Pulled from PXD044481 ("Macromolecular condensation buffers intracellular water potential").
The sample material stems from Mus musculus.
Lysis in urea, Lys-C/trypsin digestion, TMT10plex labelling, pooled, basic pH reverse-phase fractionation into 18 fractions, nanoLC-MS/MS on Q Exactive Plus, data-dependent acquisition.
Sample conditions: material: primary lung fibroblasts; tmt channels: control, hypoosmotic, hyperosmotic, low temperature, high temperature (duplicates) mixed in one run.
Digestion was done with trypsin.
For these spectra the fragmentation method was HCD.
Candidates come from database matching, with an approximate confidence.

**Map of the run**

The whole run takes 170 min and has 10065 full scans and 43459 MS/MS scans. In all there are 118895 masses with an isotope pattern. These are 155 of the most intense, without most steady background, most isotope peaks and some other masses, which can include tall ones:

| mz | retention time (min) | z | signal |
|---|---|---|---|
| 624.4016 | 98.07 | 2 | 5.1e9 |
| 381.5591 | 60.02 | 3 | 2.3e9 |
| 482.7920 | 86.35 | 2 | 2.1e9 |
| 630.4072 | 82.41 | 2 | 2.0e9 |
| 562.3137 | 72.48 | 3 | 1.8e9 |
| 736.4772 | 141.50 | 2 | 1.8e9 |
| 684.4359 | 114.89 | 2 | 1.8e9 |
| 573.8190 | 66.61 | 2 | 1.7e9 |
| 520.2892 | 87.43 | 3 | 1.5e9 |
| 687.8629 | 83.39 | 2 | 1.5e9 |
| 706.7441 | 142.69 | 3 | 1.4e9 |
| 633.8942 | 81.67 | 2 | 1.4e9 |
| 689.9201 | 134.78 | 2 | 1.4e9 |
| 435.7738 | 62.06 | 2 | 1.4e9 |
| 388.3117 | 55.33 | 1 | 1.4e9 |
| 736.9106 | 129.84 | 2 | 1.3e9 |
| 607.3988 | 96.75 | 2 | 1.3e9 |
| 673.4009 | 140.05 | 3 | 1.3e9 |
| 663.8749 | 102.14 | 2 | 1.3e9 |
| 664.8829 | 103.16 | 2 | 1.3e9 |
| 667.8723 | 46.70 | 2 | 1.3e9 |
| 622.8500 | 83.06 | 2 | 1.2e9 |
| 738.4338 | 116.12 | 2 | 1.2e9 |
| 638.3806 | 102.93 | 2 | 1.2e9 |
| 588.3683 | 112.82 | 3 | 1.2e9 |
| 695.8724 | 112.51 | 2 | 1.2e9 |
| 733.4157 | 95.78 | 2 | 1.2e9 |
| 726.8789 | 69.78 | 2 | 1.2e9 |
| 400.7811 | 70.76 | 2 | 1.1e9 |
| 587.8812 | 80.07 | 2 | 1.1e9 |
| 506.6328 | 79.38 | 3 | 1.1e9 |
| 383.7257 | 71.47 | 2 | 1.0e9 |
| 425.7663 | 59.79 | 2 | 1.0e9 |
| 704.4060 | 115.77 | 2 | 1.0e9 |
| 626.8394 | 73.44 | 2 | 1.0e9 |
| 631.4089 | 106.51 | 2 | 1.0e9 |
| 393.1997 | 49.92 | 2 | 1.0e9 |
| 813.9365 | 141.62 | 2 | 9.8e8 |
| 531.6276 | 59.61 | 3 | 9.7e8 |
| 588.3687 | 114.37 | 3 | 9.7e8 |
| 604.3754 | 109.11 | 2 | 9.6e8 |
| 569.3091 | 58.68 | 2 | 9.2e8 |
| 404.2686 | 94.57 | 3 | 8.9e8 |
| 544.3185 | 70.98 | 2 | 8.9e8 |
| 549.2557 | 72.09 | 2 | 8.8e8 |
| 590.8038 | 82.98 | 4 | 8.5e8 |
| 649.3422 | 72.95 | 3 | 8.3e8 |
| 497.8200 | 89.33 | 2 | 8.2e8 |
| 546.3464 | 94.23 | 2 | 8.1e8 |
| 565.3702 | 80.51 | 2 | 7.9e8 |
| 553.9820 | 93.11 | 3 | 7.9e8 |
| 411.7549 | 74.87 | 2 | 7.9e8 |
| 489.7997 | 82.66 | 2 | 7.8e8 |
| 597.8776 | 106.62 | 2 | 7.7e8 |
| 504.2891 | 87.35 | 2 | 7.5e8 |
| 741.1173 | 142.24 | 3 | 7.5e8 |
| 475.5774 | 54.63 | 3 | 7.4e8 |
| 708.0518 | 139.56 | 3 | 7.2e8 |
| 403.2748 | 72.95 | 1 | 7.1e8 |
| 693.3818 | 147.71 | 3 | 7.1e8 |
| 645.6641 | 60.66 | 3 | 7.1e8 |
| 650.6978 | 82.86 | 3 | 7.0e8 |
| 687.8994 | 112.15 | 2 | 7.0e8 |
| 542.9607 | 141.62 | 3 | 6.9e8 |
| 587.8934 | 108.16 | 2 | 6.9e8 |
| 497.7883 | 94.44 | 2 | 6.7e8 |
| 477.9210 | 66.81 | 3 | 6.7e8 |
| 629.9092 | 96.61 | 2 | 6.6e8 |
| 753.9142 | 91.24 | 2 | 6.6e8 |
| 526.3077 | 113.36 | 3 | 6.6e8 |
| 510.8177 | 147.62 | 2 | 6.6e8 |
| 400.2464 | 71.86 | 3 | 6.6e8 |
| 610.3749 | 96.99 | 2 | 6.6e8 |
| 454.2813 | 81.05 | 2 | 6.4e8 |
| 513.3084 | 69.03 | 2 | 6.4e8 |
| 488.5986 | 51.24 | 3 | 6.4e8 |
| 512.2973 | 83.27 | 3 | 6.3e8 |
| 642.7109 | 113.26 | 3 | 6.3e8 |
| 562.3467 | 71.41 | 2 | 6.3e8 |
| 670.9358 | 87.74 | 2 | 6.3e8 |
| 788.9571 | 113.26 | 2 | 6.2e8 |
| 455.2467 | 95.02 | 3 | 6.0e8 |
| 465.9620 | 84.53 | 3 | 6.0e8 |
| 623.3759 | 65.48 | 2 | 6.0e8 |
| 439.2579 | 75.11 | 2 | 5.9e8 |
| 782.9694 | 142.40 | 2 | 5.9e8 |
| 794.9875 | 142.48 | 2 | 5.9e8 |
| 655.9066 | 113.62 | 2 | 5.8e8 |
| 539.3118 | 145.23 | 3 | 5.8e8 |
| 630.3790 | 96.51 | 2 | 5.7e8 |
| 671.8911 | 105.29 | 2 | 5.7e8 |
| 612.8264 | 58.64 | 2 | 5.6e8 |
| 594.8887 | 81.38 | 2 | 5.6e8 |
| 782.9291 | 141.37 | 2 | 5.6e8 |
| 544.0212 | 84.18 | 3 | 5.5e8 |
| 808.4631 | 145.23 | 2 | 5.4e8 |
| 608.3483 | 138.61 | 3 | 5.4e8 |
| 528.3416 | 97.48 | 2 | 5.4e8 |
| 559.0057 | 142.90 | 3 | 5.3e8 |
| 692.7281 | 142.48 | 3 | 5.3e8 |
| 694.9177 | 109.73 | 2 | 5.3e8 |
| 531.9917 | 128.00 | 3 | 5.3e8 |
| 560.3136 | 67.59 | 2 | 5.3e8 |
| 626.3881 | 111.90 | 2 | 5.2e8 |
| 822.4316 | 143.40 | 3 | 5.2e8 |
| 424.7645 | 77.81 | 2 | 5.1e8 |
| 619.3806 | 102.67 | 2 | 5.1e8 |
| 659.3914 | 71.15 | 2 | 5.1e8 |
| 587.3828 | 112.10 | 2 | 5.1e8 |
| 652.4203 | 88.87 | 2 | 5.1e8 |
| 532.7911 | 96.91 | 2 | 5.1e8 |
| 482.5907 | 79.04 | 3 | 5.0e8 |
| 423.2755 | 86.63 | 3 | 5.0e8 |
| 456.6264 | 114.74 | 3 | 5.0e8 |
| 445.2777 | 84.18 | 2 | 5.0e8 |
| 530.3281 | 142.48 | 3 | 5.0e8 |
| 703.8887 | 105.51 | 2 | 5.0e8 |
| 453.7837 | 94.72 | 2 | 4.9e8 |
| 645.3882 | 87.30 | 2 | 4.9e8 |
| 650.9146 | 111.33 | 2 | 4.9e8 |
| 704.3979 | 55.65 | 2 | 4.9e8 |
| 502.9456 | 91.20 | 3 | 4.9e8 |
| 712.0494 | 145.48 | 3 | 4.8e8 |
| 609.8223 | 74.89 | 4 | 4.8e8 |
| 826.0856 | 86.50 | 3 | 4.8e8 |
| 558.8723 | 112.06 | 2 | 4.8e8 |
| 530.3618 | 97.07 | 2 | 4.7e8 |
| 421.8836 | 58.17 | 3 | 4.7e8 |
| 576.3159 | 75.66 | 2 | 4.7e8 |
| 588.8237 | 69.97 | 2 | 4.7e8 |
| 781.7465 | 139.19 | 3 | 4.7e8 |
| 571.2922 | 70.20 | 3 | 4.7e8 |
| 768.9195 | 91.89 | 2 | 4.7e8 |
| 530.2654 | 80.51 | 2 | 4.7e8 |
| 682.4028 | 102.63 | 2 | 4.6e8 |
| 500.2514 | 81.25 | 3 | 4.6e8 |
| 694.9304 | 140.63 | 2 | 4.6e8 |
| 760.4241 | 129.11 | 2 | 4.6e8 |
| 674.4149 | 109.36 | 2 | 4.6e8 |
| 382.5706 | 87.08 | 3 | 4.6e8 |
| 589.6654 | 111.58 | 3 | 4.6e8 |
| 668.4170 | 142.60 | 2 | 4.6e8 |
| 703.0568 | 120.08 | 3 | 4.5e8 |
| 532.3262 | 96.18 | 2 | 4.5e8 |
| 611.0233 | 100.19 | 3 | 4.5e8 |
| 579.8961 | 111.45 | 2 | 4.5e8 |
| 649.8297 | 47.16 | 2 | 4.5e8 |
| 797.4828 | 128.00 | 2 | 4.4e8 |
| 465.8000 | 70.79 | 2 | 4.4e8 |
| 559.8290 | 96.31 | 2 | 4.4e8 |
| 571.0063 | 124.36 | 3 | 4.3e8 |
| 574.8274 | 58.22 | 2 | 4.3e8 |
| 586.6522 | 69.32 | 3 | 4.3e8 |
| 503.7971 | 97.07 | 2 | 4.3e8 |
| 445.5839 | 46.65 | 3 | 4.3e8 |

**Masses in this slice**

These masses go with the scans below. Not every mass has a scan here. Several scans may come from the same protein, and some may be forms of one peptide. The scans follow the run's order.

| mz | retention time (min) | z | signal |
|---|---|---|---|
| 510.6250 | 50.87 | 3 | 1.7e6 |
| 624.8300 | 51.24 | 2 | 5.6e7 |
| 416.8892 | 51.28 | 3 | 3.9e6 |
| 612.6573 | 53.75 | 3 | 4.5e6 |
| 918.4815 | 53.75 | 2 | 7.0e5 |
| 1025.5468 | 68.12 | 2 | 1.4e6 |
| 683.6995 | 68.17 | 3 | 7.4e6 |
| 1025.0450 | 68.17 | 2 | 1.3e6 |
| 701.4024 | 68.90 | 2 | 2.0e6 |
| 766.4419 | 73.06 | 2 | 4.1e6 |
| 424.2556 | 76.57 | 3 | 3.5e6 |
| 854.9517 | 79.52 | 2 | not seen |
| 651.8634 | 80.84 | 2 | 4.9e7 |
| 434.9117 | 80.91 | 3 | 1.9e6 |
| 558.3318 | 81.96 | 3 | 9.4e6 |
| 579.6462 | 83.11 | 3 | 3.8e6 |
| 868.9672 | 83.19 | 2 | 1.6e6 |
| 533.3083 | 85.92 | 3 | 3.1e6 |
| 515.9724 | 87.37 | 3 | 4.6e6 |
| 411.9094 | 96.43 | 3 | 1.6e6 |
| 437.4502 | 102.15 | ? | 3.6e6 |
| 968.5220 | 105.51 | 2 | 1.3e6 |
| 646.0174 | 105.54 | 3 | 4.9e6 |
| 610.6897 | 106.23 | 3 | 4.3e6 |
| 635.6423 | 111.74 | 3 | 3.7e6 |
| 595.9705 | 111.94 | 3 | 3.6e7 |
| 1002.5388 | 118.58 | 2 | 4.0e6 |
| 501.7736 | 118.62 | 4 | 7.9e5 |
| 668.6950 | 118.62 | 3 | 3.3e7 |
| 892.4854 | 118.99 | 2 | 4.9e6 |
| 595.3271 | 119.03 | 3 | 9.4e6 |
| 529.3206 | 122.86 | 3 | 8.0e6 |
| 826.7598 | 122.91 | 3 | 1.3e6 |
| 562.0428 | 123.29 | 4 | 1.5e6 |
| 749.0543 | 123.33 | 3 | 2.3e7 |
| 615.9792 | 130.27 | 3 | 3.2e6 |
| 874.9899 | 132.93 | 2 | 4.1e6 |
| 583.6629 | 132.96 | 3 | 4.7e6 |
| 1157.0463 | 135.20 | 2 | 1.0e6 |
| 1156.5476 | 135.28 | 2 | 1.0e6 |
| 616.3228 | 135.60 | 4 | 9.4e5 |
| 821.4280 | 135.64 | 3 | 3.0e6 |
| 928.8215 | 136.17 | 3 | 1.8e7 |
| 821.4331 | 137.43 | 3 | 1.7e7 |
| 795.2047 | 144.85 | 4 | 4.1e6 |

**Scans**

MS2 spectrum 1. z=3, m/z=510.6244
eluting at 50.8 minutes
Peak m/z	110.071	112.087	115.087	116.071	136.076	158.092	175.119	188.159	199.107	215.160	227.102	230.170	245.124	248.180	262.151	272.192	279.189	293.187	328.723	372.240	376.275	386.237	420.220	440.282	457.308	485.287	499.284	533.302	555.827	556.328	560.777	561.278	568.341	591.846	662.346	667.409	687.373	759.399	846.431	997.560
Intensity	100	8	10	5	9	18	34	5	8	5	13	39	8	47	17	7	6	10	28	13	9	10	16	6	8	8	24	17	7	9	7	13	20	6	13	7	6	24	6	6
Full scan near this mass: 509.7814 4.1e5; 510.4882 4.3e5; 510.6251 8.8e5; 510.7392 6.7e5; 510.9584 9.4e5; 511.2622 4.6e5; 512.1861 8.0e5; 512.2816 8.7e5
Peptide call: (+229.16)-RAQVSPELASSR (confidence 99%)
From: Phospholipid-transporting ATPase VD (Atp10d, Q8K2X1)
Ion assignments: cleaved tag 230.17; y1 175.12; b7 2+ 499.28; y7 759.40; b3-NH3 568.34; y1-NH3 158.09; y5 533.30; y2 262.15; y4 420.22; internal-PE 227.10; y6 662.35; b3 2+ 293.19; b5 2+ 386.24; b8 2+ isotope 556.33; imm R-NH3 112.09; y2-NH3 245.12; b2 457.31; internal-PE-CO 199.11; b8 2+ 555.83; b4-NH3 667.41; y8 846.43; b7 997.56; b2-NH3 440.28

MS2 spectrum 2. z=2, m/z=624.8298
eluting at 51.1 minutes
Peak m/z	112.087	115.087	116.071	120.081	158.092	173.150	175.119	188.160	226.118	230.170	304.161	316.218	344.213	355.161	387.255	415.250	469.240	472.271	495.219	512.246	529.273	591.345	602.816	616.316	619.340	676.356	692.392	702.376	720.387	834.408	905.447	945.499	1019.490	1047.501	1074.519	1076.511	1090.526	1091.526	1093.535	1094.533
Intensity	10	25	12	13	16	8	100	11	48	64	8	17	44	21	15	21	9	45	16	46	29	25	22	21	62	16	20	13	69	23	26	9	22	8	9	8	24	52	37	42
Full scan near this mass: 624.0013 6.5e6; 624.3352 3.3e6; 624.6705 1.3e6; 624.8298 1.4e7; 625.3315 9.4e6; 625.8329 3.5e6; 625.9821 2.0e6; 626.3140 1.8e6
Peptide call: (+229.16)-NAGFTPQER (confidence 99%)
From: DNA repair nuclease/redox regulator APEX1 (Apex1, P28352)
Ion assignments: y1 175.12; b5 720.39; cleaved tag 230.17; b4 619.34; internal-PQ 226.12; y4-NH3 512.25; b3 472.27; b1 344.21; y4 529.27; y8 905.45; a4 591.35; y7 834.41; internal-PQE 355.16; precursor-NH3 2+ 616.32; b2 415.25; a5 692.39; a1 316.22; y1-NH3 158.09; a2 387.26; imm F 120.08; b5-H2O 702.38; imm R-NH3 112.09; b7 945.50; y2 304.16

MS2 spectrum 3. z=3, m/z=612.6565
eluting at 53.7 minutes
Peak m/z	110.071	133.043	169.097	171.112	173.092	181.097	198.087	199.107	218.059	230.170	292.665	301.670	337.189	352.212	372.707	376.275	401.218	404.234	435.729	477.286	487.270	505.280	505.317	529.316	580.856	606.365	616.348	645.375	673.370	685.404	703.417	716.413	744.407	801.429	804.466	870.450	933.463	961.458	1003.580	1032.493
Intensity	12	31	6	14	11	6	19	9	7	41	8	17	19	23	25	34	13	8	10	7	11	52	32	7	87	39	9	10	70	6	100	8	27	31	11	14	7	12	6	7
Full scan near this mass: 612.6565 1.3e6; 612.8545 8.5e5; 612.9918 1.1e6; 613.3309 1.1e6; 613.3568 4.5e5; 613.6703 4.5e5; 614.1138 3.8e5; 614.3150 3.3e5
Peptide call: (+229.16)-SSTPAAGC(+57.02)ATPTEK(+229.16) (confidence 99%)
From: Glucocorticoid receptor (Nr3c1, P06537)
Ion assignments: y4 703.42; b5 673.37; b3 505.28; cleaved tag 230.17; y3 606.37; y1 376.28; y2 505.32; b7 801.43; imm C(cam) 133.04; b6 744.41; y4 2+ 352.21; internal-TP-CO 171.11; b8 961.46; internal-AT 173.09; y5 804.47; b3-H2O 487.27; a5 645.38; internal-TP 199.11; b2 404.23; a6 716.41; b9 1032.49; a8 933.46; internal-GC(+57.02) 218.06; a3 477.29; internal-TP-H2O 181.10; internal-PA 169.10; y4-H2O 685.40

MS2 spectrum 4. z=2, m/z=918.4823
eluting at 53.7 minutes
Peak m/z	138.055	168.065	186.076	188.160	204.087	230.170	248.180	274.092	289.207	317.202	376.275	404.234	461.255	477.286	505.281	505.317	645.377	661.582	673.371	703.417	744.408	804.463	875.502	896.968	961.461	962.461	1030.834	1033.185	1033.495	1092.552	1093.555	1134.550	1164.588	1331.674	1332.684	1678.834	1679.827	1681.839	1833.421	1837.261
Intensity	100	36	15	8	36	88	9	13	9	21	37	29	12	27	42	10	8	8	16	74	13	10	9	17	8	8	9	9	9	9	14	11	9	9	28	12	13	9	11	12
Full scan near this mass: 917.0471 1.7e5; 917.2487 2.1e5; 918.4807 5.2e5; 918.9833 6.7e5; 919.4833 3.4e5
The same neutral mass as scan 3, in a different charge state and at about the same time. Recurring here: scan 3's b3, b5, b6, b8, y1, y2, y4 and y5.
Peptide call: (+229.16)-SSTPAAGC(+57.02)ATPTEK(+229.16) (confidence 99%)
From: Glucocorticoid receptor (Nr3c1, P06537)
Ion assignments: cleaved tag 230.17; y4 703.42; b3 505.28; y1 376.28; b2 404.23; a3 477.29; b1 317.20; b5 673.37; b6 744.41; y5 804.46; y2 505.32; y8 1092.55; y11 1331.67; y6 875.50; a1 289.21; b8 isotope 962.46; a5 645.38; b8 961.46

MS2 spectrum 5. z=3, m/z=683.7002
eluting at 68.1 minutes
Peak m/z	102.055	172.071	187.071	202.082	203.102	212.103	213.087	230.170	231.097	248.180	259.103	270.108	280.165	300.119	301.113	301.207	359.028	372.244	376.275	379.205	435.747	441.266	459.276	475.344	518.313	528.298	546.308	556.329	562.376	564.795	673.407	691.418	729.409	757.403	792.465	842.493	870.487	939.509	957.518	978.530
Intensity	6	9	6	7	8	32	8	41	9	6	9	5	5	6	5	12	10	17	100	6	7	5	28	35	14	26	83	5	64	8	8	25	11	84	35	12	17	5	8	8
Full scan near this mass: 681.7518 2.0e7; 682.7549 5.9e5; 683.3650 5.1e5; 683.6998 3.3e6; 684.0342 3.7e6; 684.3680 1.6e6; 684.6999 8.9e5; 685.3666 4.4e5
Peptide call: (+229.16)-AASSPNLSNGETESVK(+229.16) (confidence 99%)
From: Mitogen-activated protein kinase kinase kinase kinase 4 (Map4k4, P97820)
Ion assignments: y1 376.28; b6 757.40; b4 546.31; y3 562.38; cleaved tag 230.17; y5 792.47; y2 475.34; internal-PN 212.10; b3 459.28; b4-H2O 528.30; y4 691.42; b2 372.24; b7 870.49; a4 518.31; b1 301.21; a7 842.49; a6 729.41; internal-ET 231.10; internal-SNG 259.10; internal-NG 172.07; b8 957.52; internal-ET-CO 203.10; internal-ET-H2O 213.09; y7 978.53; y4-H2O 673.41; internal-SN 202.08; imm E 102.06; internal-GE 187.07; internal-NGE 301.11; b8-H2O 939.51; b3-H2O 441.27

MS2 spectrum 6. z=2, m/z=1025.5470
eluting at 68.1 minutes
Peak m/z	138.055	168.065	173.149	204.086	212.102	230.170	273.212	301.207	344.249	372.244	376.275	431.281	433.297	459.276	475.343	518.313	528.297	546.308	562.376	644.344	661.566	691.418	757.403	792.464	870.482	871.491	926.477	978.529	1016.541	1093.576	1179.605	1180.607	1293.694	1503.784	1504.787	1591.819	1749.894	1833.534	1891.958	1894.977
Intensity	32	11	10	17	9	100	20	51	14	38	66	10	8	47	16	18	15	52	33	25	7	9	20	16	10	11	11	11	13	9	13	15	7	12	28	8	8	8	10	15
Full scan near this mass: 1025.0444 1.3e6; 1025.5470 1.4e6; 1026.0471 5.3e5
Peptide call: (+229.16)-AASSPNLSNGETESVK(+229.16) with an M+1 precursor (confidence 99%)
From: Mitogen-activated protein kinase kinase kinase kinase 4 (Map4k4, P97820)
Ion assignments: cleaved tag 230.17; y1 376.28; b4 546.31; b1 301.21; b3 459.28; b2 372.24; y3 562.38; y12 isotope 1504.79; a1 273.21; b6 757.40; a4 518.31; y2 475.34; y5 792.46; b4-H2O 528.30; y9 isotope 1180.61; a2 344.25; y9 1179.61; precursor-NH3 2+ 1016.54; y12 1503.78; b7 isotope 871.49; y7 978.53; b7 870.48; a3 431.28; internal-PN 212.10; y4 691.42

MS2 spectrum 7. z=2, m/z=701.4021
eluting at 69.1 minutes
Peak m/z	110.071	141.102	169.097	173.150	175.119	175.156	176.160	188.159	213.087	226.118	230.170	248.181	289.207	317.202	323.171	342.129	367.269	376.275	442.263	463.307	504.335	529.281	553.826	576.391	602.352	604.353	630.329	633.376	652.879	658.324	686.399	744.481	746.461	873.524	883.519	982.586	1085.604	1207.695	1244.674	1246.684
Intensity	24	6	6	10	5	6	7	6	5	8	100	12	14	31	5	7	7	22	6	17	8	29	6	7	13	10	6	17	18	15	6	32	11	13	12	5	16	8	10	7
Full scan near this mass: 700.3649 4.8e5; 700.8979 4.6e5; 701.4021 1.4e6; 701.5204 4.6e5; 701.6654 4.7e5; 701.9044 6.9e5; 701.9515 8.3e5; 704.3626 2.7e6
Peptide call: (+229.16)-SPDEPALSK(+229.16) (confidence 99%)
From: Tetratricopeptide repeat protein 28 (Ttc28, Q80XJ3)
Ion assignments: cleaved tag 230.17; y5 744.48; b1 317.20; b3 529.28; y1 376.28; y2 463.31; y8 1085.60; b4 658.32; a1 289.21; y6 873.52; internal-PDE 342.13; y3 576.39; a4 630.33

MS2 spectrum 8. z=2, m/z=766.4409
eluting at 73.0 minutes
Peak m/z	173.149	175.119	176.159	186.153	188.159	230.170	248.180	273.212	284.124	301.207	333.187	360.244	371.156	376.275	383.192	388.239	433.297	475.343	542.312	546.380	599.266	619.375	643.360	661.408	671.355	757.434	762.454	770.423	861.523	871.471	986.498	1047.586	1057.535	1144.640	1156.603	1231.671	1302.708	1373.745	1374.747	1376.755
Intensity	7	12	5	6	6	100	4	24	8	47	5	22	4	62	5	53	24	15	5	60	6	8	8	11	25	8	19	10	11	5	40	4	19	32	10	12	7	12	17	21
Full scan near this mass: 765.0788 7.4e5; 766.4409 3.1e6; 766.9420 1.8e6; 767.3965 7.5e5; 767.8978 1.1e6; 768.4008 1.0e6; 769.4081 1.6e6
Peptide call: (+229.16)-ASPGEVTDAVK(+229.16) (confidence 99%)
From: 1,5-anhydro-D-fructose reductase (Akr1e2, Q9DCT1)
Ion assignments: cleaved tag 230.17; y1 376.28; y3 546.38; b2 388.24; b1 301.21; b8 986.50; y9 1144.64; b5 671.36; a1 273.21; a2 360.24; y5 762.45; b9 1057.54; y2 475.34; y10 1231.67; y6 861.52; y4 661.41; b10 1156.60; b6 770.42; internal-PGE 284.12; precursor-H2O 2+ 757.43; a5 643.36; internal-PGEVTD 599.27; internal-PGEV 383.19; b7 871.47; b4 542.31; internal-SPGE 371.16; y8 1047.59

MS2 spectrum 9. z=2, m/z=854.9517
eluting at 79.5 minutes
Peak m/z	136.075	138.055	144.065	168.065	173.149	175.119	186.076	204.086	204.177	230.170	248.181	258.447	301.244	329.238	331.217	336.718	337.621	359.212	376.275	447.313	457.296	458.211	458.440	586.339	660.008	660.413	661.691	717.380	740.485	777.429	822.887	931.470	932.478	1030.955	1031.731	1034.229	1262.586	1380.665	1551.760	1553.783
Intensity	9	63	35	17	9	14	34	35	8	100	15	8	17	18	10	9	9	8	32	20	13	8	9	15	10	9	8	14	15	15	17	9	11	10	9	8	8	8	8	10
Peptide call: (+229.16)-VQEMVDSNEAK(+229.16) with an M+1 precursor (confidence 99%)
From: GTPase-activating protein and VPS9 domain-containing protein 1 (Gapvd1, Q6PAR5)
Ion assignments: cleaved tag 230.17; y1 376.28; y2 447.31; b1 329.24; a1 301.24; b3 586.34; y5 777.43; b4 717.38; b2 457.30; b6 isotope 932.48; b6 931.47

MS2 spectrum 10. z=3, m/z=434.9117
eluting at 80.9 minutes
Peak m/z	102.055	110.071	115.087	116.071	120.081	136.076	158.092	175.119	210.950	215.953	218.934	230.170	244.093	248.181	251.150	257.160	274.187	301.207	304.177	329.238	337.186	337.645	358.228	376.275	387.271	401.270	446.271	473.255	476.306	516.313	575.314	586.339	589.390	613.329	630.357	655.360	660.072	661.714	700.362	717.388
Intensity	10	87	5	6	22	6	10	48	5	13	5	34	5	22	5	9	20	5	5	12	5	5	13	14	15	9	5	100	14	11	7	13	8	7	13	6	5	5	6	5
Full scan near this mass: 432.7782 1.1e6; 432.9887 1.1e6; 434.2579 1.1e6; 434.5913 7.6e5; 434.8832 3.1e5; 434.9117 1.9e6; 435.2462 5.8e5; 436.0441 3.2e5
Peptide call: (+229.16)-AGDLSNELVR (confidence 99%)
From: Tensin-3 (Tns3, Q5SSZ5)
Ion assignments: b3 473.26; y1 175.12; cleaved tag 230.17; y2 274.19; y3 387.27; b2 358.23; y5 630.36; b4 586.34; y4 516.31; y1-NH3 158.09; imm E 102.06; y2-NH3 257.16; y5-NH3 613.33; b5-H2O 655.36; y6-NH3 700.36; y6 717.39; b1 301.21; internal-NE 244.09

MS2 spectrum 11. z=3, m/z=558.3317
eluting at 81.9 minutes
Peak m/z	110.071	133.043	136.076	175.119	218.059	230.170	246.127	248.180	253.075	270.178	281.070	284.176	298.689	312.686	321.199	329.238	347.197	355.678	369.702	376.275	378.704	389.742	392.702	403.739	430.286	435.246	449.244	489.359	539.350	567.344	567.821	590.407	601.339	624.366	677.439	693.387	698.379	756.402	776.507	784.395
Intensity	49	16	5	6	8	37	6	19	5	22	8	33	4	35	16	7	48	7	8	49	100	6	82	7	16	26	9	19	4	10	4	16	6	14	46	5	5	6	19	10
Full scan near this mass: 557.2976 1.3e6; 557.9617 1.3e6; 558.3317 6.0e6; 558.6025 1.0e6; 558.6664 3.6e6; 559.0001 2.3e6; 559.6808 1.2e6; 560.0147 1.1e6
Peptide call: (+229.16)-VTHGC(+57.02)IVSTIK(+229.16) (confidence 99%)
From: Sarcolemmal membrane-associated protein (Slmap, Q3URD3)
Ion assignments: b5 2+ 392.70; imm H 110.07; y1 376.28; y4 677.44; cleaved tag 230.17; b4 2+ 312.69; b3 2+ 284.18; y2 489.36; y5 776.51; imm C(cam) 133.04; y3 590.41; b2 430.29; b4 624.37; b5 784.40; b3 567.34; b6 2+ 449.24; internal-GC(+57.02) 218.06; b1 329.24; a5 756.40; a3 539.35

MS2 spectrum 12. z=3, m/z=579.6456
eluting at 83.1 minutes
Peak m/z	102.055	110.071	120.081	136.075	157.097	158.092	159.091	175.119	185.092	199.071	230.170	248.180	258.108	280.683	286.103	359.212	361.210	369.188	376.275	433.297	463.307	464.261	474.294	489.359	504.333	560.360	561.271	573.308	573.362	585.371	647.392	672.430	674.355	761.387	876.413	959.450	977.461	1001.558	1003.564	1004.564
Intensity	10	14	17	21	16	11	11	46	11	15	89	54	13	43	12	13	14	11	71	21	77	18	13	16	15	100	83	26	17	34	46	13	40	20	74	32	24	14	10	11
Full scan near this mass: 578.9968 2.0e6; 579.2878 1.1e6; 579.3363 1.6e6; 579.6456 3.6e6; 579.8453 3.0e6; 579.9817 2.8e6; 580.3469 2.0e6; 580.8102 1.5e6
Peptide call: (+229.16)-ESDLSDTLSPSK(+229.16) (confidence 99%)
From: Sarcolemmal membrane-associated protein (Slmap, Q3URD3)
Ion assignments: y3 560.36; cleaved tag 230.17; b3 561.27; y2 463.31; b6 876.41; y1 376.28; y4 647.39; y3 2+ 280.68; b4 674.36; b7-H2O 959.45; b7 977.46; b5 761.39; internal-SP-CO 157.10; b1 359.21; internal-SP 185.09; imm E 102.06

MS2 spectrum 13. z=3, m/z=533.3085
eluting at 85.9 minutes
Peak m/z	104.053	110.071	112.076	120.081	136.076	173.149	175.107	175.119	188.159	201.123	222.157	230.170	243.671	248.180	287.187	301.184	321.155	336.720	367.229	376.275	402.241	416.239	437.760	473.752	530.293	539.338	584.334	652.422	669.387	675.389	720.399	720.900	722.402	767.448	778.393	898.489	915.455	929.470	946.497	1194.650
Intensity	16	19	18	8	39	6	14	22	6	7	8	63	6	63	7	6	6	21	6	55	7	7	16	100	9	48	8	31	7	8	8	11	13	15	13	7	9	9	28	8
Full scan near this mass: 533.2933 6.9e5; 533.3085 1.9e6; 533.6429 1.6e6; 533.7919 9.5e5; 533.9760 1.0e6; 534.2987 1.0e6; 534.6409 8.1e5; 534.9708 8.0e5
Peptide call: (+229.16)-GR(+14.02)GSVMDLYK(+229.16) (confidence 85%)
From: Glucocorticoid receptor (Nr3c1, P06537)
Ion assignments: b7 2+ 473.75; cleaved tag 230.17; y1 376.28; y2 539.34; imm Y 136.08; y3 652.42; b7 946.50; imm M 104.05; y4 767.45; b7-NH3 929.47; b8 2+ 530.29; b4-NH3 584.33; b6 2+ 416.24; y5 898.49; b4 2+ 301.18

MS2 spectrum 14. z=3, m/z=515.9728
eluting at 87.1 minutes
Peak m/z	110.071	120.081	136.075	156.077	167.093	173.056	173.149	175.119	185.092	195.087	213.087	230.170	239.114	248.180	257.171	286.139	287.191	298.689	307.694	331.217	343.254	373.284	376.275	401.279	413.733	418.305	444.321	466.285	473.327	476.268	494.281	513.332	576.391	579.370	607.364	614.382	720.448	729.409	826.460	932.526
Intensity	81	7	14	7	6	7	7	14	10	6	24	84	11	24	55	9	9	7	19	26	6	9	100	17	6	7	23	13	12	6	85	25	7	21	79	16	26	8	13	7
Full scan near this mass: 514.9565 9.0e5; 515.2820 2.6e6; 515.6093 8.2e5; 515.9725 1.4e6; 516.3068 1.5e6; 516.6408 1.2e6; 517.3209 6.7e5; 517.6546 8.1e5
Peptide call: (+229.16)-TYLLPDTHK(+229.16) (confidence 99%)
From: Phosphatidylinositol 4-phosphate 3-kinase C2 domain-containing subunit alpha (Pik3c2a, Q61194)
Ion assignments: y1 376.28; b2 494.28; cleaved tag 230.17; imm H 110.07; b3 607.36; y2 2+ 257.17; b1 331.22; b4 720.45; y2 513.33; internal-PD 213.09; a3 579.37; y3 2+ 307.69; y3 614.38; imm Y 136.08; a2 466.29; y5 826.46; internal-TH 239.11; internal-PD-CO 185.09; y4 729.41; y3-H2O 2+ 298.69; b6 932.53; b2-H2O 476.27; y5 2+ 413.73

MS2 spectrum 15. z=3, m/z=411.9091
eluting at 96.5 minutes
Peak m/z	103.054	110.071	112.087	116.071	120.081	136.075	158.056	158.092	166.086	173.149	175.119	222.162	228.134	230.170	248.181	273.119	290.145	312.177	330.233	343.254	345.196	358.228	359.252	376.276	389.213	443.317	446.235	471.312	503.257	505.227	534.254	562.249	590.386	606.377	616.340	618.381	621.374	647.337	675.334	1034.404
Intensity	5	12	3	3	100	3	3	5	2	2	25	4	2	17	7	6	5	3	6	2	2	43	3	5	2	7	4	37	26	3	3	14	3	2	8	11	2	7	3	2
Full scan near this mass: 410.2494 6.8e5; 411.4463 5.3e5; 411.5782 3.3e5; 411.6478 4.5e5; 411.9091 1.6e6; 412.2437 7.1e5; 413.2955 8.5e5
Peptide call: (+229.16)-QIFLGGVDR (confidence 99%)
From: ADP/ATP translocase 1 (Slc25a4, P48962)
Ion assignments: imm F 120.08; b1 358.23; b2 471.31; y5 503.26; y1 175.12; cleaved tag 230.17; b3 618.38; y6 616.34; a2 443.32; y2-NH3 273.12; a1 330.23; y2 290.15; y1-NH3 158.09; y4 446.24; a3 590.39; imm R-NH3 112.09; y3 389.21; internal-LGG 228.13

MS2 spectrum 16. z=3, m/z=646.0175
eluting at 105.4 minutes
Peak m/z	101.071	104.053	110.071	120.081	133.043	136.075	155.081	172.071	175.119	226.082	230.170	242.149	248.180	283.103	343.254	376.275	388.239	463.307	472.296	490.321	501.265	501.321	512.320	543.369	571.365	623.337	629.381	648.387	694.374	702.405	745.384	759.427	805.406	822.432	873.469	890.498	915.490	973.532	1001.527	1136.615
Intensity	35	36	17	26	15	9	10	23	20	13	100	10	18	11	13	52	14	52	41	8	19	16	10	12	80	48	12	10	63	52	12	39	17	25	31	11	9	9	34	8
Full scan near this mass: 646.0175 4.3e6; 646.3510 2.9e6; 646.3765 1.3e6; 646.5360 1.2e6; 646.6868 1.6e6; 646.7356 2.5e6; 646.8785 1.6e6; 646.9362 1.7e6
Peptide call: (+229.16)-LEVMGNQLQAC(+57.02)SK(+229.16) (confidence 99%)
From: Sarcolemmal membrane-associated protein (Slmap, Q3URD3)
Ion assignments: cleaved tag 230.17; b3 571.37; y4 694.37; y1 376.28; b4 702.41; y2 463.31; y3 623.34; b2 472.30; b5 759.43; imm M 104.05; imm Q 101.07; b7 1001.53; b6 873.47; y5 822.43; internal-GN 172.07; y5-NH3 805.41; imm C(cam) 133.04; b1 343.25; a3 543.37; internal-QL 242.15; a7 973.53

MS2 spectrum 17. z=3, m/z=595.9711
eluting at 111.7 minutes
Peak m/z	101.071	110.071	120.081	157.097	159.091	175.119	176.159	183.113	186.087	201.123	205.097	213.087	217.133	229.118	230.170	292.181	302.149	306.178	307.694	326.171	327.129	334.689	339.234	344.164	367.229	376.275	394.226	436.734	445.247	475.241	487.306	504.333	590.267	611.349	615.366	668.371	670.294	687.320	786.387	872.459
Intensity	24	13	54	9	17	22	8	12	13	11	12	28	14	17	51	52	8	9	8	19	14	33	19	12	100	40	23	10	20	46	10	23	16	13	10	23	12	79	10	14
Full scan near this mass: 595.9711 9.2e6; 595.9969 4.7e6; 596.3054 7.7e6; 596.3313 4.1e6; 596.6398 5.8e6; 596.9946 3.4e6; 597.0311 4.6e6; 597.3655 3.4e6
Peptide call: (+229.16)-HPFGFGQVPDNWR (confidence 99%)
From: Lysyl oxidase homolog 1 (Loxl1, P97873)
Ion assignments: b1 367.23; y5 687.32; imm F 120.08; cleaved tag 230.17; y3 475.24; b4 2+ 334.69; internal-PD 213.09; imm Q 101.07; b4 668.37; y1 175.12; a1 339.23; imm W 159.09; y4 590.27; b6 872.46; internal-PDN 327.13; imm H 110.07; internal-GQ 186.09; b3 611.35; internal-FG 205.10; y5 2+ 344.16; y5-NH3 670.29; b6 2+ 436.73; y6 786.39; b3 2+ 306.18; internal-PFG 302.15

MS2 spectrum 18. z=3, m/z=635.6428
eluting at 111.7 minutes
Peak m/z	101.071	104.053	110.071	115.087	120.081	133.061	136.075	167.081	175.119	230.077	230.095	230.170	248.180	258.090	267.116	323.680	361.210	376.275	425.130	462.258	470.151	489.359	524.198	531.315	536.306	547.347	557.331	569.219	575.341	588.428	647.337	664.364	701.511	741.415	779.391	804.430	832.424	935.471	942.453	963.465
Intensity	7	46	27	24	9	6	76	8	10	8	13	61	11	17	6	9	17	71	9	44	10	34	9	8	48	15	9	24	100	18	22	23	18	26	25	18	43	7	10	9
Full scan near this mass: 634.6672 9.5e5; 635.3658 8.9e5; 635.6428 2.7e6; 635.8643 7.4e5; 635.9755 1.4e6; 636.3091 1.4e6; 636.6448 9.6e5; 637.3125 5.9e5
Peptide call: (+229.16)-MTLPC(+57.02)MYDQC(+57.02)K(+229.16) (confidence 99%)
From: Glucocorticoid receptor (Nr3c1, P06537)
Ion assignments: b3 575.34; imm Y 136.08; y1 376.28; cleaved tag 230.17; y2 536.31; imm M 104.05; b2 462.26; b5 832.42; y4 779.39; y3 664.36; y3-NH3 647.34; a5 804.43; internal-PC(+57.02) 258.09; b1 361.21; a3 547.35; internal-PC(+57.02)-CO 230.10; y5 942.45; b3-H2O 557.33; b6 963.47; a6 935.47; imm Q 101.07

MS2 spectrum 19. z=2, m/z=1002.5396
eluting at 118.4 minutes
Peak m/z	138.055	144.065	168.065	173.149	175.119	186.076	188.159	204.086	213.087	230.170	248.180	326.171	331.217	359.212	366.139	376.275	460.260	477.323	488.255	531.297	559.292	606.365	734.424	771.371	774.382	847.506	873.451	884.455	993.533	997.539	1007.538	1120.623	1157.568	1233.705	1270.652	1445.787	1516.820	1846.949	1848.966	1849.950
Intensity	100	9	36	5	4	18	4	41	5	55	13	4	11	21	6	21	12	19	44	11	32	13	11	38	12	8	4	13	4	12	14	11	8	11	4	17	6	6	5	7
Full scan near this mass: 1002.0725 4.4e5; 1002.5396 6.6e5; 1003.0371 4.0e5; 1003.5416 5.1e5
Peptide call: (+229.16)-EEAPDILC(+57.02)LQETK(+229.16) (confidence 99%)
From: DNA repair nuclease/redox regulator APEX1 (Apex1, P28352)
Ion assignments: cleaved tag 230.17; b2 488.26; b5 771.37; b3 559.29; y1 376.28; b1 359.21; y2 477.32; y10 1445.79; y6 1007.54; b6 884.46; y3 606.37; a2 460.26; b7 997.54; a1 331.22; y4 734.42; y7 1120.62; a3 531.30; y8 1233.71; y5 847.51; b8 1157.57; y11 1516.82; internal-PD 213.09; internal-PDI 326.17; b9 1270.65; precursor-H2O 2+ 993.53

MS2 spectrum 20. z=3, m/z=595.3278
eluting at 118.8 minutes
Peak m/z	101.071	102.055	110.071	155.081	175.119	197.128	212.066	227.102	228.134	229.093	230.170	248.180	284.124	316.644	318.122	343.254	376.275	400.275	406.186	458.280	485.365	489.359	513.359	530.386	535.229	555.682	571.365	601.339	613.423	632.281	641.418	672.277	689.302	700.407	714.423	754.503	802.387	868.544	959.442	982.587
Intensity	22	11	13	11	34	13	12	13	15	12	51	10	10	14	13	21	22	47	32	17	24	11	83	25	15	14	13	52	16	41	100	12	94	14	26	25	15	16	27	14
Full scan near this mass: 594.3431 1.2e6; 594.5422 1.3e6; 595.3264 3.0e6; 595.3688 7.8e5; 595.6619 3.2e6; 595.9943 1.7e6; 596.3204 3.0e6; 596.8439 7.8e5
Peptide call: (+229.16)-LGLQLNNLGPEAC(+57.02)R (confidence 99%)
From: NLR family member X1 (Nlrx1, Q3TL44)
Ion assignments: b4 641.42; y6 689.30; b3 513.36; cleaved tag 230.17; b2 400.28; y5 632.28; y1 175.12; y3 406.19; b5 754.50; a3 485.37; imm Q 101.07; b1 343.25; b6 868.54; a4 613.42; internal-LN 228.13; y4 535.23; y7 802.39; b7 982.59; y5 2+ 316.64; y2-NH3 318.12; internal-PE 227.10; internal-NN 229.09; y6-NH3 672.28; imm E 102.06; internal-GP 155.08; internal-GPE 284.12

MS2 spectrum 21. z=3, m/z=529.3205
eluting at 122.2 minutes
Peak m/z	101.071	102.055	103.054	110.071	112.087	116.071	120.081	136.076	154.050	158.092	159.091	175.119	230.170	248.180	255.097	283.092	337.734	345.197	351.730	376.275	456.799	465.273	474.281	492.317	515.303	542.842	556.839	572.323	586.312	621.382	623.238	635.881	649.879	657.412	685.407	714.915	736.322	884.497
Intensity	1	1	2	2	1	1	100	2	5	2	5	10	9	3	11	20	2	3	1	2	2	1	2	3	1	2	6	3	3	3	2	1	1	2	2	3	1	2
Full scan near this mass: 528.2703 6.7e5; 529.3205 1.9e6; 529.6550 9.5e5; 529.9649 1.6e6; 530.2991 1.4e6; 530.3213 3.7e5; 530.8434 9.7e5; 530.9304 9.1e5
Peptide call: (+229.16)-DK(+229.16)PLAEWLR (confidence 99%)
From: Phosphatidylinositol 4-phosphate 3-kinase C2 domain-containing subunit alpha (Pik3c2a, Q61194)
Ion assignments: y1 175.12; cleaved tag 230.17; b6 2+ 556.84; imm W 159.09; b1 345.20; b5 2+ 492.32; y8 2+ 621.38; y7 884.50; y1-NH3 158.09; b4 2+ 456.80; y3 474.28; imm R-NH3 112.09; b7 2+ 649.88; imm E 102.06; b2 2+ 351.73

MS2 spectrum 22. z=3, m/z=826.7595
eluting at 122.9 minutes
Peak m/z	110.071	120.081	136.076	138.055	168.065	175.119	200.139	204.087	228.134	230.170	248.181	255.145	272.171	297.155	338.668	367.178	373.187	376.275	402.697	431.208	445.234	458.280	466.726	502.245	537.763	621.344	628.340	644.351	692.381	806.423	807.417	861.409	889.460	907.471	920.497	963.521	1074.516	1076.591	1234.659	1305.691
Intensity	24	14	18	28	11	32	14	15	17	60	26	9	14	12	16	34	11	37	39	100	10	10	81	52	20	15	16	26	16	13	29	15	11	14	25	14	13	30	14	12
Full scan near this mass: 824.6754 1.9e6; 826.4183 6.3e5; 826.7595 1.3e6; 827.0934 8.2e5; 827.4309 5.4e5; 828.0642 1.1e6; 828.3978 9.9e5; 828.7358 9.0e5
Peptide call: (+229.16)-GAGGGM(+15.99)GAGAAAVASAGVIYPFQPR (confidence 90%)
From: Lysyl oxidase homolog 1 (Loxl1, P97873)
Ion assignments: cleaved tag 230.17; y1 175.12; y9 1076.59; y6 807.42; y5 644.35; y7 920.50; imm Y 136.08; internal-AGV 228.13; b9 861.41; y2 272.17; imm F 120.08; y11 1234.66; b12 1074.52; y12 1305.69; internal-PFQ 373.19; y2-NH3 255.15

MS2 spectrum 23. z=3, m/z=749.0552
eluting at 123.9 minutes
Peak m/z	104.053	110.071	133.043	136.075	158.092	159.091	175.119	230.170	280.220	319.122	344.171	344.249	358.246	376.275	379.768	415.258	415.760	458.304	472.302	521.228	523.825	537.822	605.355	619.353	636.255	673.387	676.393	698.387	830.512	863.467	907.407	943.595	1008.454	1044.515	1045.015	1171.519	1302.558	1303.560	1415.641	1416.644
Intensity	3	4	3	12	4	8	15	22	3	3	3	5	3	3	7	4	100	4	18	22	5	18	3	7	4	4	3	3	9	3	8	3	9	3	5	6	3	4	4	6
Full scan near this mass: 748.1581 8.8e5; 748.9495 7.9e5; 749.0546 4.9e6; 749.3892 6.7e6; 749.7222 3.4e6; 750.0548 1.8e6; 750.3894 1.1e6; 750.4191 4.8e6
Peptide call: (+229.16)-K(+229.16)GADIMYTGTLDC(+57.02)WR (confidence 99%)
From: ADP/ATP translocase 1 (Slc25a4, P48962)
Ion assignments: b4 2+ 415.76; y3 521.23; cleaved tag 230.17; b5 2+ 472.30; b6 2+ 537.82; y1 175.12; imm Y 136.08; b4 830.51; y8 1008.45; imm W 159.09; y7 907.41; b7 2+ 619.35; y9 1171.52; y11 isotope 1416.64; y11 1415.64; y1-NH3 158.09; y4 636.26; y10 isotope 1303.56; y10 1302.56; y2-NH3 344.17; b5 943.60; b3 2+ 358.25; imm M 104.05; imm C(cam) 133.04; b9 2+ 698.39

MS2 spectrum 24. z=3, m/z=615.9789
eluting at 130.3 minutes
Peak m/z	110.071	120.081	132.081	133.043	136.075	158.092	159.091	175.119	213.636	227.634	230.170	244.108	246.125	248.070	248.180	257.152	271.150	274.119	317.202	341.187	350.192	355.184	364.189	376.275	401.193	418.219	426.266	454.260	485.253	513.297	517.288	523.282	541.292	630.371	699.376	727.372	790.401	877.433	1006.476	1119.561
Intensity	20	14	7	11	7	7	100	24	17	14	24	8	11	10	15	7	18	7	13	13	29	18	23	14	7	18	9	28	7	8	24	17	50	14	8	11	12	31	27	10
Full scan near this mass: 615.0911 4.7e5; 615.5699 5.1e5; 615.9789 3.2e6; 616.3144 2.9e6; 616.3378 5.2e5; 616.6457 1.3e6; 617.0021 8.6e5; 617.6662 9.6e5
Peptide call: (+229.16)-SHSWLESC(+57.02)IVGWR (confidence 99%)
From: Mannose-1-phosphate guanylyltransferase catalytic subunit beta (Gmppb, Q8BTZ7)
Ion assignments: imm W 159.09; b3 541.29; y7 877.43; b2 454.26; y8 1006.48; y1 175.12; y4 517.29; cleaved tag 230.17; b4 2+ 364.19; imm H 110.07; b3 2+ 271.15; y3 418.22; b4-H2O 2+ 355.18; b3-H2O 523.28; b2 2+ 227.63; y5 630.37; b1 317.20; y6 790.40; b4 727.37; imm C(cam) 133.04; internal-SW-CO 246.13; y9 1119.56; internal-SC(+57.02) 248.07; a2 426.27; a3 513.30; internal-GW 244.11; a4 699.38; y1-NH3 158.09; y3-NH3 401.19; internal-SW 274.12; b6 2+ 485.25

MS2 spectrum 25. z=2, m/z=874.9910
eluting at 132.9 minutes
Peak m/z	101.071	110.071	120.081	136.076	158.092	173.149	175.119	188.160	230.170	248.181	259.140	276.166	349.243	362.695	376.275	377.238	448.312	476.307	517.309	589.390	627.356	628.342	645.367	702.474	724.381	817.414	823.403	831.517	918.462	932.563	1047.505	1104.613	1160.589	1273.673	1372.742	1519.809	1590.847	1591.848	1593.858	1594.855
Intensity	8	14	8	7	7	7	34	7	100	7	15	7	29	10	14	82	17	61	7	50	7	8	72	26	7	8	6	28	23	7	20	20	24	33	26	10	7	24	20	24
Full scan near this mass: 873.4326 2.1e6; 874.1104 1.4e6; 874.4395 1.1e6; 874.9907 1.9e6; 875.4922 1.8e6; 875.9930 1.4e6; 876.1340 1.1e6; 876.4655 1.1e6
Peptide call: (+229.16)-FVLLETGDQAGITR (confidence 99%)
From: Zinc finger CCCH-type antiviral protein 1 (Zc3hav1, Q3UPF5)
Ion assignments: cleaved tag 230.17; b1 377.24; y6 645.37; b2 476.31; b3 589.39; y1 175.12; y12 1273.67; a1 349.24; b5 831.52; y13 1372.74; b4 702.47; y11 1160.59; y9 918.46; y10 1047.51; b8 1104.61; a2 448.31; y2-NH3 259.14; imm F 120.08; y8 817.41; y6-NH3 628.34; imm Q 101.07; y1-NH3 158.09; y6-H2O 627.36; y5 517.31; b6 932.56; y2 276.17

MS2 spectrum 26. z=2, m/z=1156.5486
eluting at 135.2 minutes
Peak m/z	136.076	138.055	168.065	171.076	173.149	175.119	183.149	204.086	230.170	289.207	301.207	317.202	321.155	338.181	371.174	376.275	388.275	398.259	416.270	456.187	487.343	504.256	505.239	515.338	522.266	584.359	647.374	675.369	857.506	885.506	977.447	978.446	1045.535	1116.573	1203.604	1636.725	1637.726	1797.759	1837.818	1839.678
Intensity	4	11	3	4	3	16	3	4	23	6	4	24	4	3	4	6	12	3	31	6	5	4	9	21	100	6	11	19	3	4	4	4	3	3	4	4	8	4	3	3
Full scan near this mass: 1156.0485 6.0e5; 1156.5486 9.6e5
Peptide call: (+229.16)-SVVC(+57.02)PIC(+57.02)ASMPWGDPSYR with an M+1 precursor (confidence 99%)
From: E3 ubiquitin-protein ligase RNF114 (Rnf114, Q9ET26)
Ion assignments: y4 522.27; b2 416.27; b1 317.20; cleaved tag 230.17; b3 515.34; b4 675.37; y1 175.12; a2 388.28; a4 647.37; y4-NH3 505.24; y14 isotope 1637.73; a1 289.21; internal-PWGD 456.19; a3 487.34; b9 1203.60; y14 1636.73; y4-H2O 504.26; b6 885.51; imm Y 136.08; y2-NH3 321.16; y8 isotope 978.45; y8 977.45; internal-C(+57.02)PI 371.17; b2-H2O 398.26; a6 857.51; b7 1045.54; y2 338.18; b8 1116.57

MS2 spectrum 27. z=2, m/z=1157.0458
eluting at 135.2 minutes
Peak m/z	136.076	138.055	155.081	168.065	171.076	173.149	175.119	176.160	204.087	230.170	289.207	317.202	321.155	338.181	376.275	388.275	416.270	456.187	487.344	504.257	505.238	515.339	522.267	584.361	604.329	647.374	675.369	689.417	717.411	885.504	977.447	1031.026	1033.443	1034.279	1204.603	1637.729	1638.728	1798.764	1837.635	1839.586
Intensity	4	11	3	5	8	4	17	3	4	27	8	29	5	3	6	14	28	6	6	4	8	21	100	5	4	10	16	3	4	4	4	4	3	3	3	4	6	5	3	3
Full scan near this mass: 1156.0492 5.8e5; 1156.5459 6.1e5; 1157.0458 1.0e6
Peptide call: (+229.16)-SVVC(+57.02)PIC(+57.02)ASMPWGDPSYR with an M+2 precursor (confidence 99%)
From: E3 ubiquitin-protein ligase RNF114 (Rnf114, Q9ET26)
Ion assignments: y4 522.27; b1 317.20; b2 416.27; cleaved tag 230.17; b3 515.34; y1 175.12; b4 675.37; a2 388.28; a4 647.37; y4-NH3 505.24; a1 289.21; internal-PWGD 456.19; a3 487.34; y2-NH3 321.16; y8 977.45; b6 885.50; y4-H2O 504.26; imm Y 136.08; y2 338.18

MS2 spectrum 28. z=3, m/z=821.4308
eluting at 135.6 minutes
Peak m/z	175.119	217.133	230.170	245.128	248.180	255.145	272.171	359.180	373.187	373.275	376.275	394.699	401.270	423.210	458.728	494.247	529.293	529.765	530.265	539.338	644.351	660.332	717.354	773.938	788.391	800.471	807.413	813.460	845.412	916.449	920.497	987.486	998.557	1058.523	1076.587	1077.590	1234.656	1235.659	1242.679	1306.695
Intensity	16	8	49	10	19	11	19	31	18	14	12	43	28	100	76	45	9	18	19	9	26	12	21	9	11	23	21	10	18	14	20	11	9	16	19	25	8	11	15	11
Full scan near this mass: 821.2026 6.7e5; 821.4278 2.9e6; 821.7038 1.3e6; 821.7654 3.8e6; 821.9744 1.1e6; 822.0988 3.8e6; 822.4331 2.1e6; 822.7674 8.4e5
Compared with scan 22, the neutral mass is about 15.99 Da lighter. Recurring here: scan 22's y1, y2, y5, y6, y7, y9 and y11. Shifted by that mass: that scan's b9 to 845.41, b12 to 1058.52.
Peptide call: (+229.16)-GAGGGMGAGAAAVASAGVIYPFQPR (confidence 99%)
From: Lysyl oxidase homolog 1 (Loxl1, P97873)
Ion assignments: cleaved tag 230.17; y5 644.35; y9 isotope 1077.59; b7 717.35; y6 807.41; y7 920.50; y4-NH3 530.27; y9 1076.59; y2 272.17; b9 845.41; internal-PFQ 373.19; y1 175.12; b12 1058.52; b10 916.45; b6 660.33; y2-NH3 255.15; y11 isotope 1235.66; b11 987.49; b8 788.39; b5 529.29; y11 1234.66

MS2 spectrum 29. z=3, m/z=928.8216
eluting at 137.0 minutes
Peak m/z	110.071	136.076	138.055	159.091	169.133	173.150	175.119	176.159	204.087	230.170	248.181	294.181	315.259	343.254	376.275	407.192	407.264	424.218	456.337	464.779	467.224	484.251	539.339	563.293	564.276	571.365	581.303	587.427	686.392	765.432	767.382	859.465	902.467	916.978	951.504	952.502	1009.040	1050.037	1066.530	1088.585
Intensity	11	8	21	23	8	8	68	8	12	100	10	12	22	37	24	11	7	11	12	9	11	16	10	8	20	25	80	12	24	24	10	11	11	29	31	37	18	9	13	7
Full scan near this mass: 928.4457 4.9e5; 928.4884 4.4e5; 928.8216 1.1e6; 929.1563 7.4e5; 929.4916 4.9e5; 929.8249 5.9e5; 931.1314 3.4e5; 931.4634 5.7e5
Peptide call: no confident match

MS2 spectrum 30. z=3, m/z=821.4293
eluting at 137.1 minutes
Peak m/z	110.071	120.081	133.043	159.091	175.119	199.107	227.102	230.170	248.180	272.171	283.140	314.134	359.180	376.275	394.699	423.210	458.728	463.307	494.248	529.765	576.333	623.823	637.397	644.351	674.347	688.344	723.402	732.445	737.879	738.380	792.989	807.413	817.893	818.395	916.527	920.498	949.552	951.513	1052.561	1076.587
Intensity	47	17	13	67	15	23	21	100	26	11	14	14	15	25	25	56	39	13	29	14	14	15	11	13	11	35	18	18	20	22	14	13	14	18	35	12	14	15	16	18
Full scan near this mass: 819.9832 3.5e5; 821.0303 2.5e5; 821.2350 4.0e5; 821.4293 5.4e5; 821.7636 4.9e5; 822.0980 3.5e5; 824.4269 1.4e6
The same precursor as scan 28, but 2 min later. Recurring here: scan 28's y1, y2, y5, y6, y7 and y9.
Peptide call: (+229.16)-GAGGGMGAGAAAVASAGVIYPFQPR (confidence 90%)
From: Lysyl oxidase homolog 1 (Loxl1, P97873)
Ion assignments: cleaved tag 230.17; y9 1076.59; imm F 120.08; y1 175.12; y5 644.35; y6 807.41; y7 920.50; y2 272.17

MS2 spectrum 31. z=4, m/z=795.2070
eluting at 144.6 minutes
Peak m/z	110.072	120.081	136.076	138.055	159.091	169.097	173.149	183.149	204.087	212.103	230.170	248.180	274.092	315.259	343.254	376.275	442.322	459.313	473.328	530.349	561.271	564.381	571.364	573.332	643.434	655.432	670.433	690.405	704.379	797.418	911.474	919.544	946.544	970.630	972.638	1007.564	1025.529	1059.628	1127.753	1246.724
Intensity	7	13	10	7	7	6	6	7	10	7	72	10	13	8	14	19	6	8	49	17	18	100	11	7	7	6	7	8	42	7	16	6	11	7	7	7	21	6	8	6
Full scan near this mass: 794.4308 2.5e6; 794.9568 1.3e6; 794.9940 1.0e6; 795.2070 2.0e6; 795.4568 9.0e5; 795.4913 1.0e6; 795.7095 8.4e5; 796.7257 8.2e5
Peptide call: (+229.16)-SEDINK(+229.16)FDWLDLDPLSK(+229.16)PK(+229.16) with an M+1 precursor (confidence 99%)
From: Phosphatidylinositol 4-phosphate 3-kinase C2 domain-containing subunit alpha (Pik3c2a, Q61194)
Ion assignments: y6 2+ 564.38; cleaved tag 230.17; y2 473.33; b8 2+ 704.38; b13 2+ 1025.53; y1 376.28; b3 561.27; b11 2+ 911.47; imm F 120.08; y4 2+ 459.31; y6 1127.75; b9 2+ 797.42; imm W 159.09; y13-H2O 2+ 1007.56; b6 2+ 573.33; internal-PLSK(+229.16) 655.43

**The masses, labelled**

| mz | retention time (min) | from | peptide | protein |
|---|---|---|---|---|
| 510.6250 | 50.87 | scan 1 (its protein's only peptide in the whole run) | (+229.16)-RAQVSPELASSR | Atp10d (rests on one peptide) |
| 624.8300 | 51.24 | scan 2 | (+229.16)-NAGFTPQER | Apex1 |
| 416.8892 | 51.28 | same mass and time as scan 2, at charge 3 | (+229.16)-NAGFTPQER | Apex1 |
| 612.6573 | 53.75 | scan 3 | (+229.16)-SSTPAAGC(+57.02)ATPTEK(+229.16) | Nr3c1 |
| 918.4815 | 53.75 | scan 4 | (+229.16)-SSTPAAGC(+57.02)ATPTEK(+229.16) | Nr3c1 |
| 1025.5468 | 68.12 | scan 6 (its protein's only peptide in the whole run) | (+229.16)-AASSPNLSNGETESVK(+229.16) with an M+1 precursor | Map4k4 (rests on one peptide) |
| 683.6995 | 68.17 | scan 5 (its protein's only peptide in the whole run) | (+229.16)-AASSPNLSNGETESVK(+229.16) | Map4k4 (rests on one peptide) |
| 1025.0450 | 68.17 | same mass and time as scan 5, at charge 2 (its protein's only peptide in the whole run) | (+229.16)-AASSPNLSNGETESVK(+229.16) | Map4k4 (rests on one peptide) |
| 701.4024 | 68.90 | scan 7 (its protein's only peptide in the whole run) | (+229.16)-SPDEPALSK(+229.16) | Ttc28 (rests on one peptide) |
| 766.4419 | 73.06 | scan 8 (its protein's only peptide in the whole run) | (+229.16)-ASPGEVTDAVK(+229.16) | Akr1e2 (rests on one peptide) |
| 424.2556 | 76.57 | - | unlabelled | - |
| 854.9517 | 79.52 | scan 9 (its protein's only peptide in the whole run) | (+229.16)-VQEMVDSNEAK(+229.16) with an M+1 precursor | Gapvd1 (rests on one peptide) |
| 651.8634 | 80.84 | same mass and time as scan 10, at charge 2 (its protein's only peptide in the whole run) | (+229.16)-AGDLSNELVR | Tns3 (rests on one peptide) |
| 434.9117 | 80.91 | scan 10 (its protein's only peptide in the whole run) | (+229.16)-AGDLSNELVR | Tns3 (rests on one peptide) |
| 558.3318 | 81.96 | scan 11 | (+229.16)-VTHGC(+57.02)IVSTIK(+229.16) | Slmap |
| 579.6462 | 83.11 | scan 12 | (+229.16)-ESDLSDTLSPSK(+229.16) | Slmap |
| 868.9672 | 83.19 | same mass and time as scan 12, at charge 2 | (+229.16)-ESDLSDTLSPSK(+229.16) | Slmap |
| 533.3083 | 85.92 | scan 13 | (+229.16)-GR(+14.02)GSVMDLYK(+229.16) | Nr3c1 |
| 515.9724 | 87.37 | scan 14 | (+229.16)-TYLLPDTHK(+229.16) | Pik3c2a |
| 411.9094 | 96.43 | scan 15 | (+229.16)-QIFLGGVDR | Slc25a4 |
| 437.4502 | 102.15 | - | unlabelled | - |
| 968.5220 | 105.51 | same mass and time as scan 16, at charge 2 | (+229.16)-LEVMGNQLQAC(+57.02)SK(+229.16) | Slmap |
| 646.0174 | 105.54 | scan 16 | (+229.16)-LEVMGNQLQAC(+57.02)SK(+229.16) | Slmap |
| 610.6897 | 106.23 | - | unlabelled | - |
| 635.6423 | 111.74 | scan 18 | (+229.16)-MTLPC(+57.02)MYDQC(+57.02)K(+229.16) | Nr3c1 |
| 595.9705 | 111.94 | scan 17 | (+229.16)-HPFGFGQVPDNWR | Loxl1 |
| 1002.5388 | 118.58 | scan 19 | (+229.16)-EEAPDILC(+57.02)LQETK(+229.16) | Apex1 |
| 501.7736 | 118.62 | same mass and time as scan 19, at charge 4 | (+229.16)-EEAPDILC(+57.02)LQETK(+229.16) | Apex1 |
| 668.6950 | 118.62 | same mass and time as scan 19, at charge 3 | (+229.16)-EEAPDILC(+57.02)LQETK(+229.16) | Apex1 |
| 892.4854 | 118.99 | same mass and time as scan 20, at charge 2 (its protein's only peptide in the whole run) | (+229.16)-LGLQLNNLGPEAC(+57.02)R | Nlrx1 (rests on one peptide) |
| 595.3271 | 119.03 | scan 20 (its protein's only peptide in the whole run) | (+229.16)-LGLQLNNLGPEAC(+57.02)R | Nlrx1 (rests on one peptide) |
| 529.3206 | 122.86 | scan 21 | (+229.16)-DK(+229.16)PLAEWLR | Pik3c2a |
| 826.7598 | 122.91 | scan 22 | (+229.16)-GAGGGM(+15.99)GAGAAAVASAGVIYPFQPR | Loxl1 |
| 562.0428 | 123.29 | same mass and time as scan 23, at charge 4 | (+229.16)-K(+229.16)GADIMYTGTLDC(+57.02)WR | Slc25a4 |
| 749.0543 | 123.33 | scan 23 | (+229.16)-K(+229.16)GADIMYTGTLDC(+57.02)WR | Slc25a4 |
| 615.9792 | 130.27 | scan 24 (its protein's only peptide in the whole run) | (+229.16)-SHSWLESC(+57.02)IVGWR | Gmppb (rests on one peptide) |
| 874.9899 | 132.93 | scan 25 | (+229.16)-FVLLETGDQAGITR | Zc3hav1 |
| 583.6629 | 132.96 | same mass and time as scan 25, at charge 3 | (+229.16)-FVLLETGDQAGITR | Zc3hav1 |
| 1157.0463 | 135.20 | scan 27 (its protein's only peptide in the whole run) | (+229.16)-SVVC(+57.02)PIC(+57.02)ASMPWGDPSYR with an M+2 precursor | Rnf114 (rests on one peptide) |
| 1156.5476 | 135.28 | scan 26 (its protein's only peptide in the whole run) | (+229.16)-SVVC(+57.02)PIC(+57.02)ASMPWGDPSYR with an M+1 precursor | Rnf114 (rests on one peptide) |
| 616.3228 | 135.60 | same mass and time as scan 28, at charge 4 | (+229.16)-GAGGGMGAGAAAVASAGVIYPFQPR | Loxl1 |
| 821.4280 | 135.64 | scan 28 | (+229.16)-GAGGGMGAGAAAVASAGVIYPFQPR | Loxl1 |
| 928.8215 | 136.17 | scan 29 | unlabelled | - |
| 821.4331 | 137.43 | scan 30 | (+229.16)-GAGGGMGAGAAAVASAGVIYPFQPR | Loxl1 |
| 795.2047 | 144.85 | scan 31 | (+229.16)-SEDINK(+229.16)FDWLDLDPLSK(+229.16)PK(+229.16) with an M+1 precursor | Pik3c2a |

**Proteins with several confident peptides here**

- Scans 2 and 19: 2 peptides of DNA repair nuclease/redox regulator APEX1 (Apex1, P28352). These scans cover residues 85-97 and 228-236 of its 317 residues.
- Scans 3, 4, 13 and 18: 3 peptides of Glucocorticoid receptor (Nr3c1, P06537). These scans cover residues 23-32, 159-172 and 649-659 of its 792 residues.
- Scans 11, 12 and 16: 3 peptides of Sarcolemmal membrane-associated protein (Slmap, Q3URD3). These scans cover residues 116-126, 217-229 and 461-472 of its 845 residues.
- Scans 14, 21 and 31: 3 peptides of Phosphatidylinositol 4-phosphate 3-kinase C2 domain-containing subunit alpha (Pik3c2a, Q61194). These scans cover residues 264-282, 1208-1216 and 1598-1606 of its 1686 residues.
- Scans 15 and 23: 2 peptides of ADP/ATP translocase 1 (Slc25a4, P48962). These scans cover residues 97-105 and 245-259 of its 298 residues.
- Scans 17, 22, 28 and 30: 2 peptides of Lysyl oxidase homolog 1 (Loxl1, P97873). These scans cover residues 117-129 and 208-232 of its 607 residues.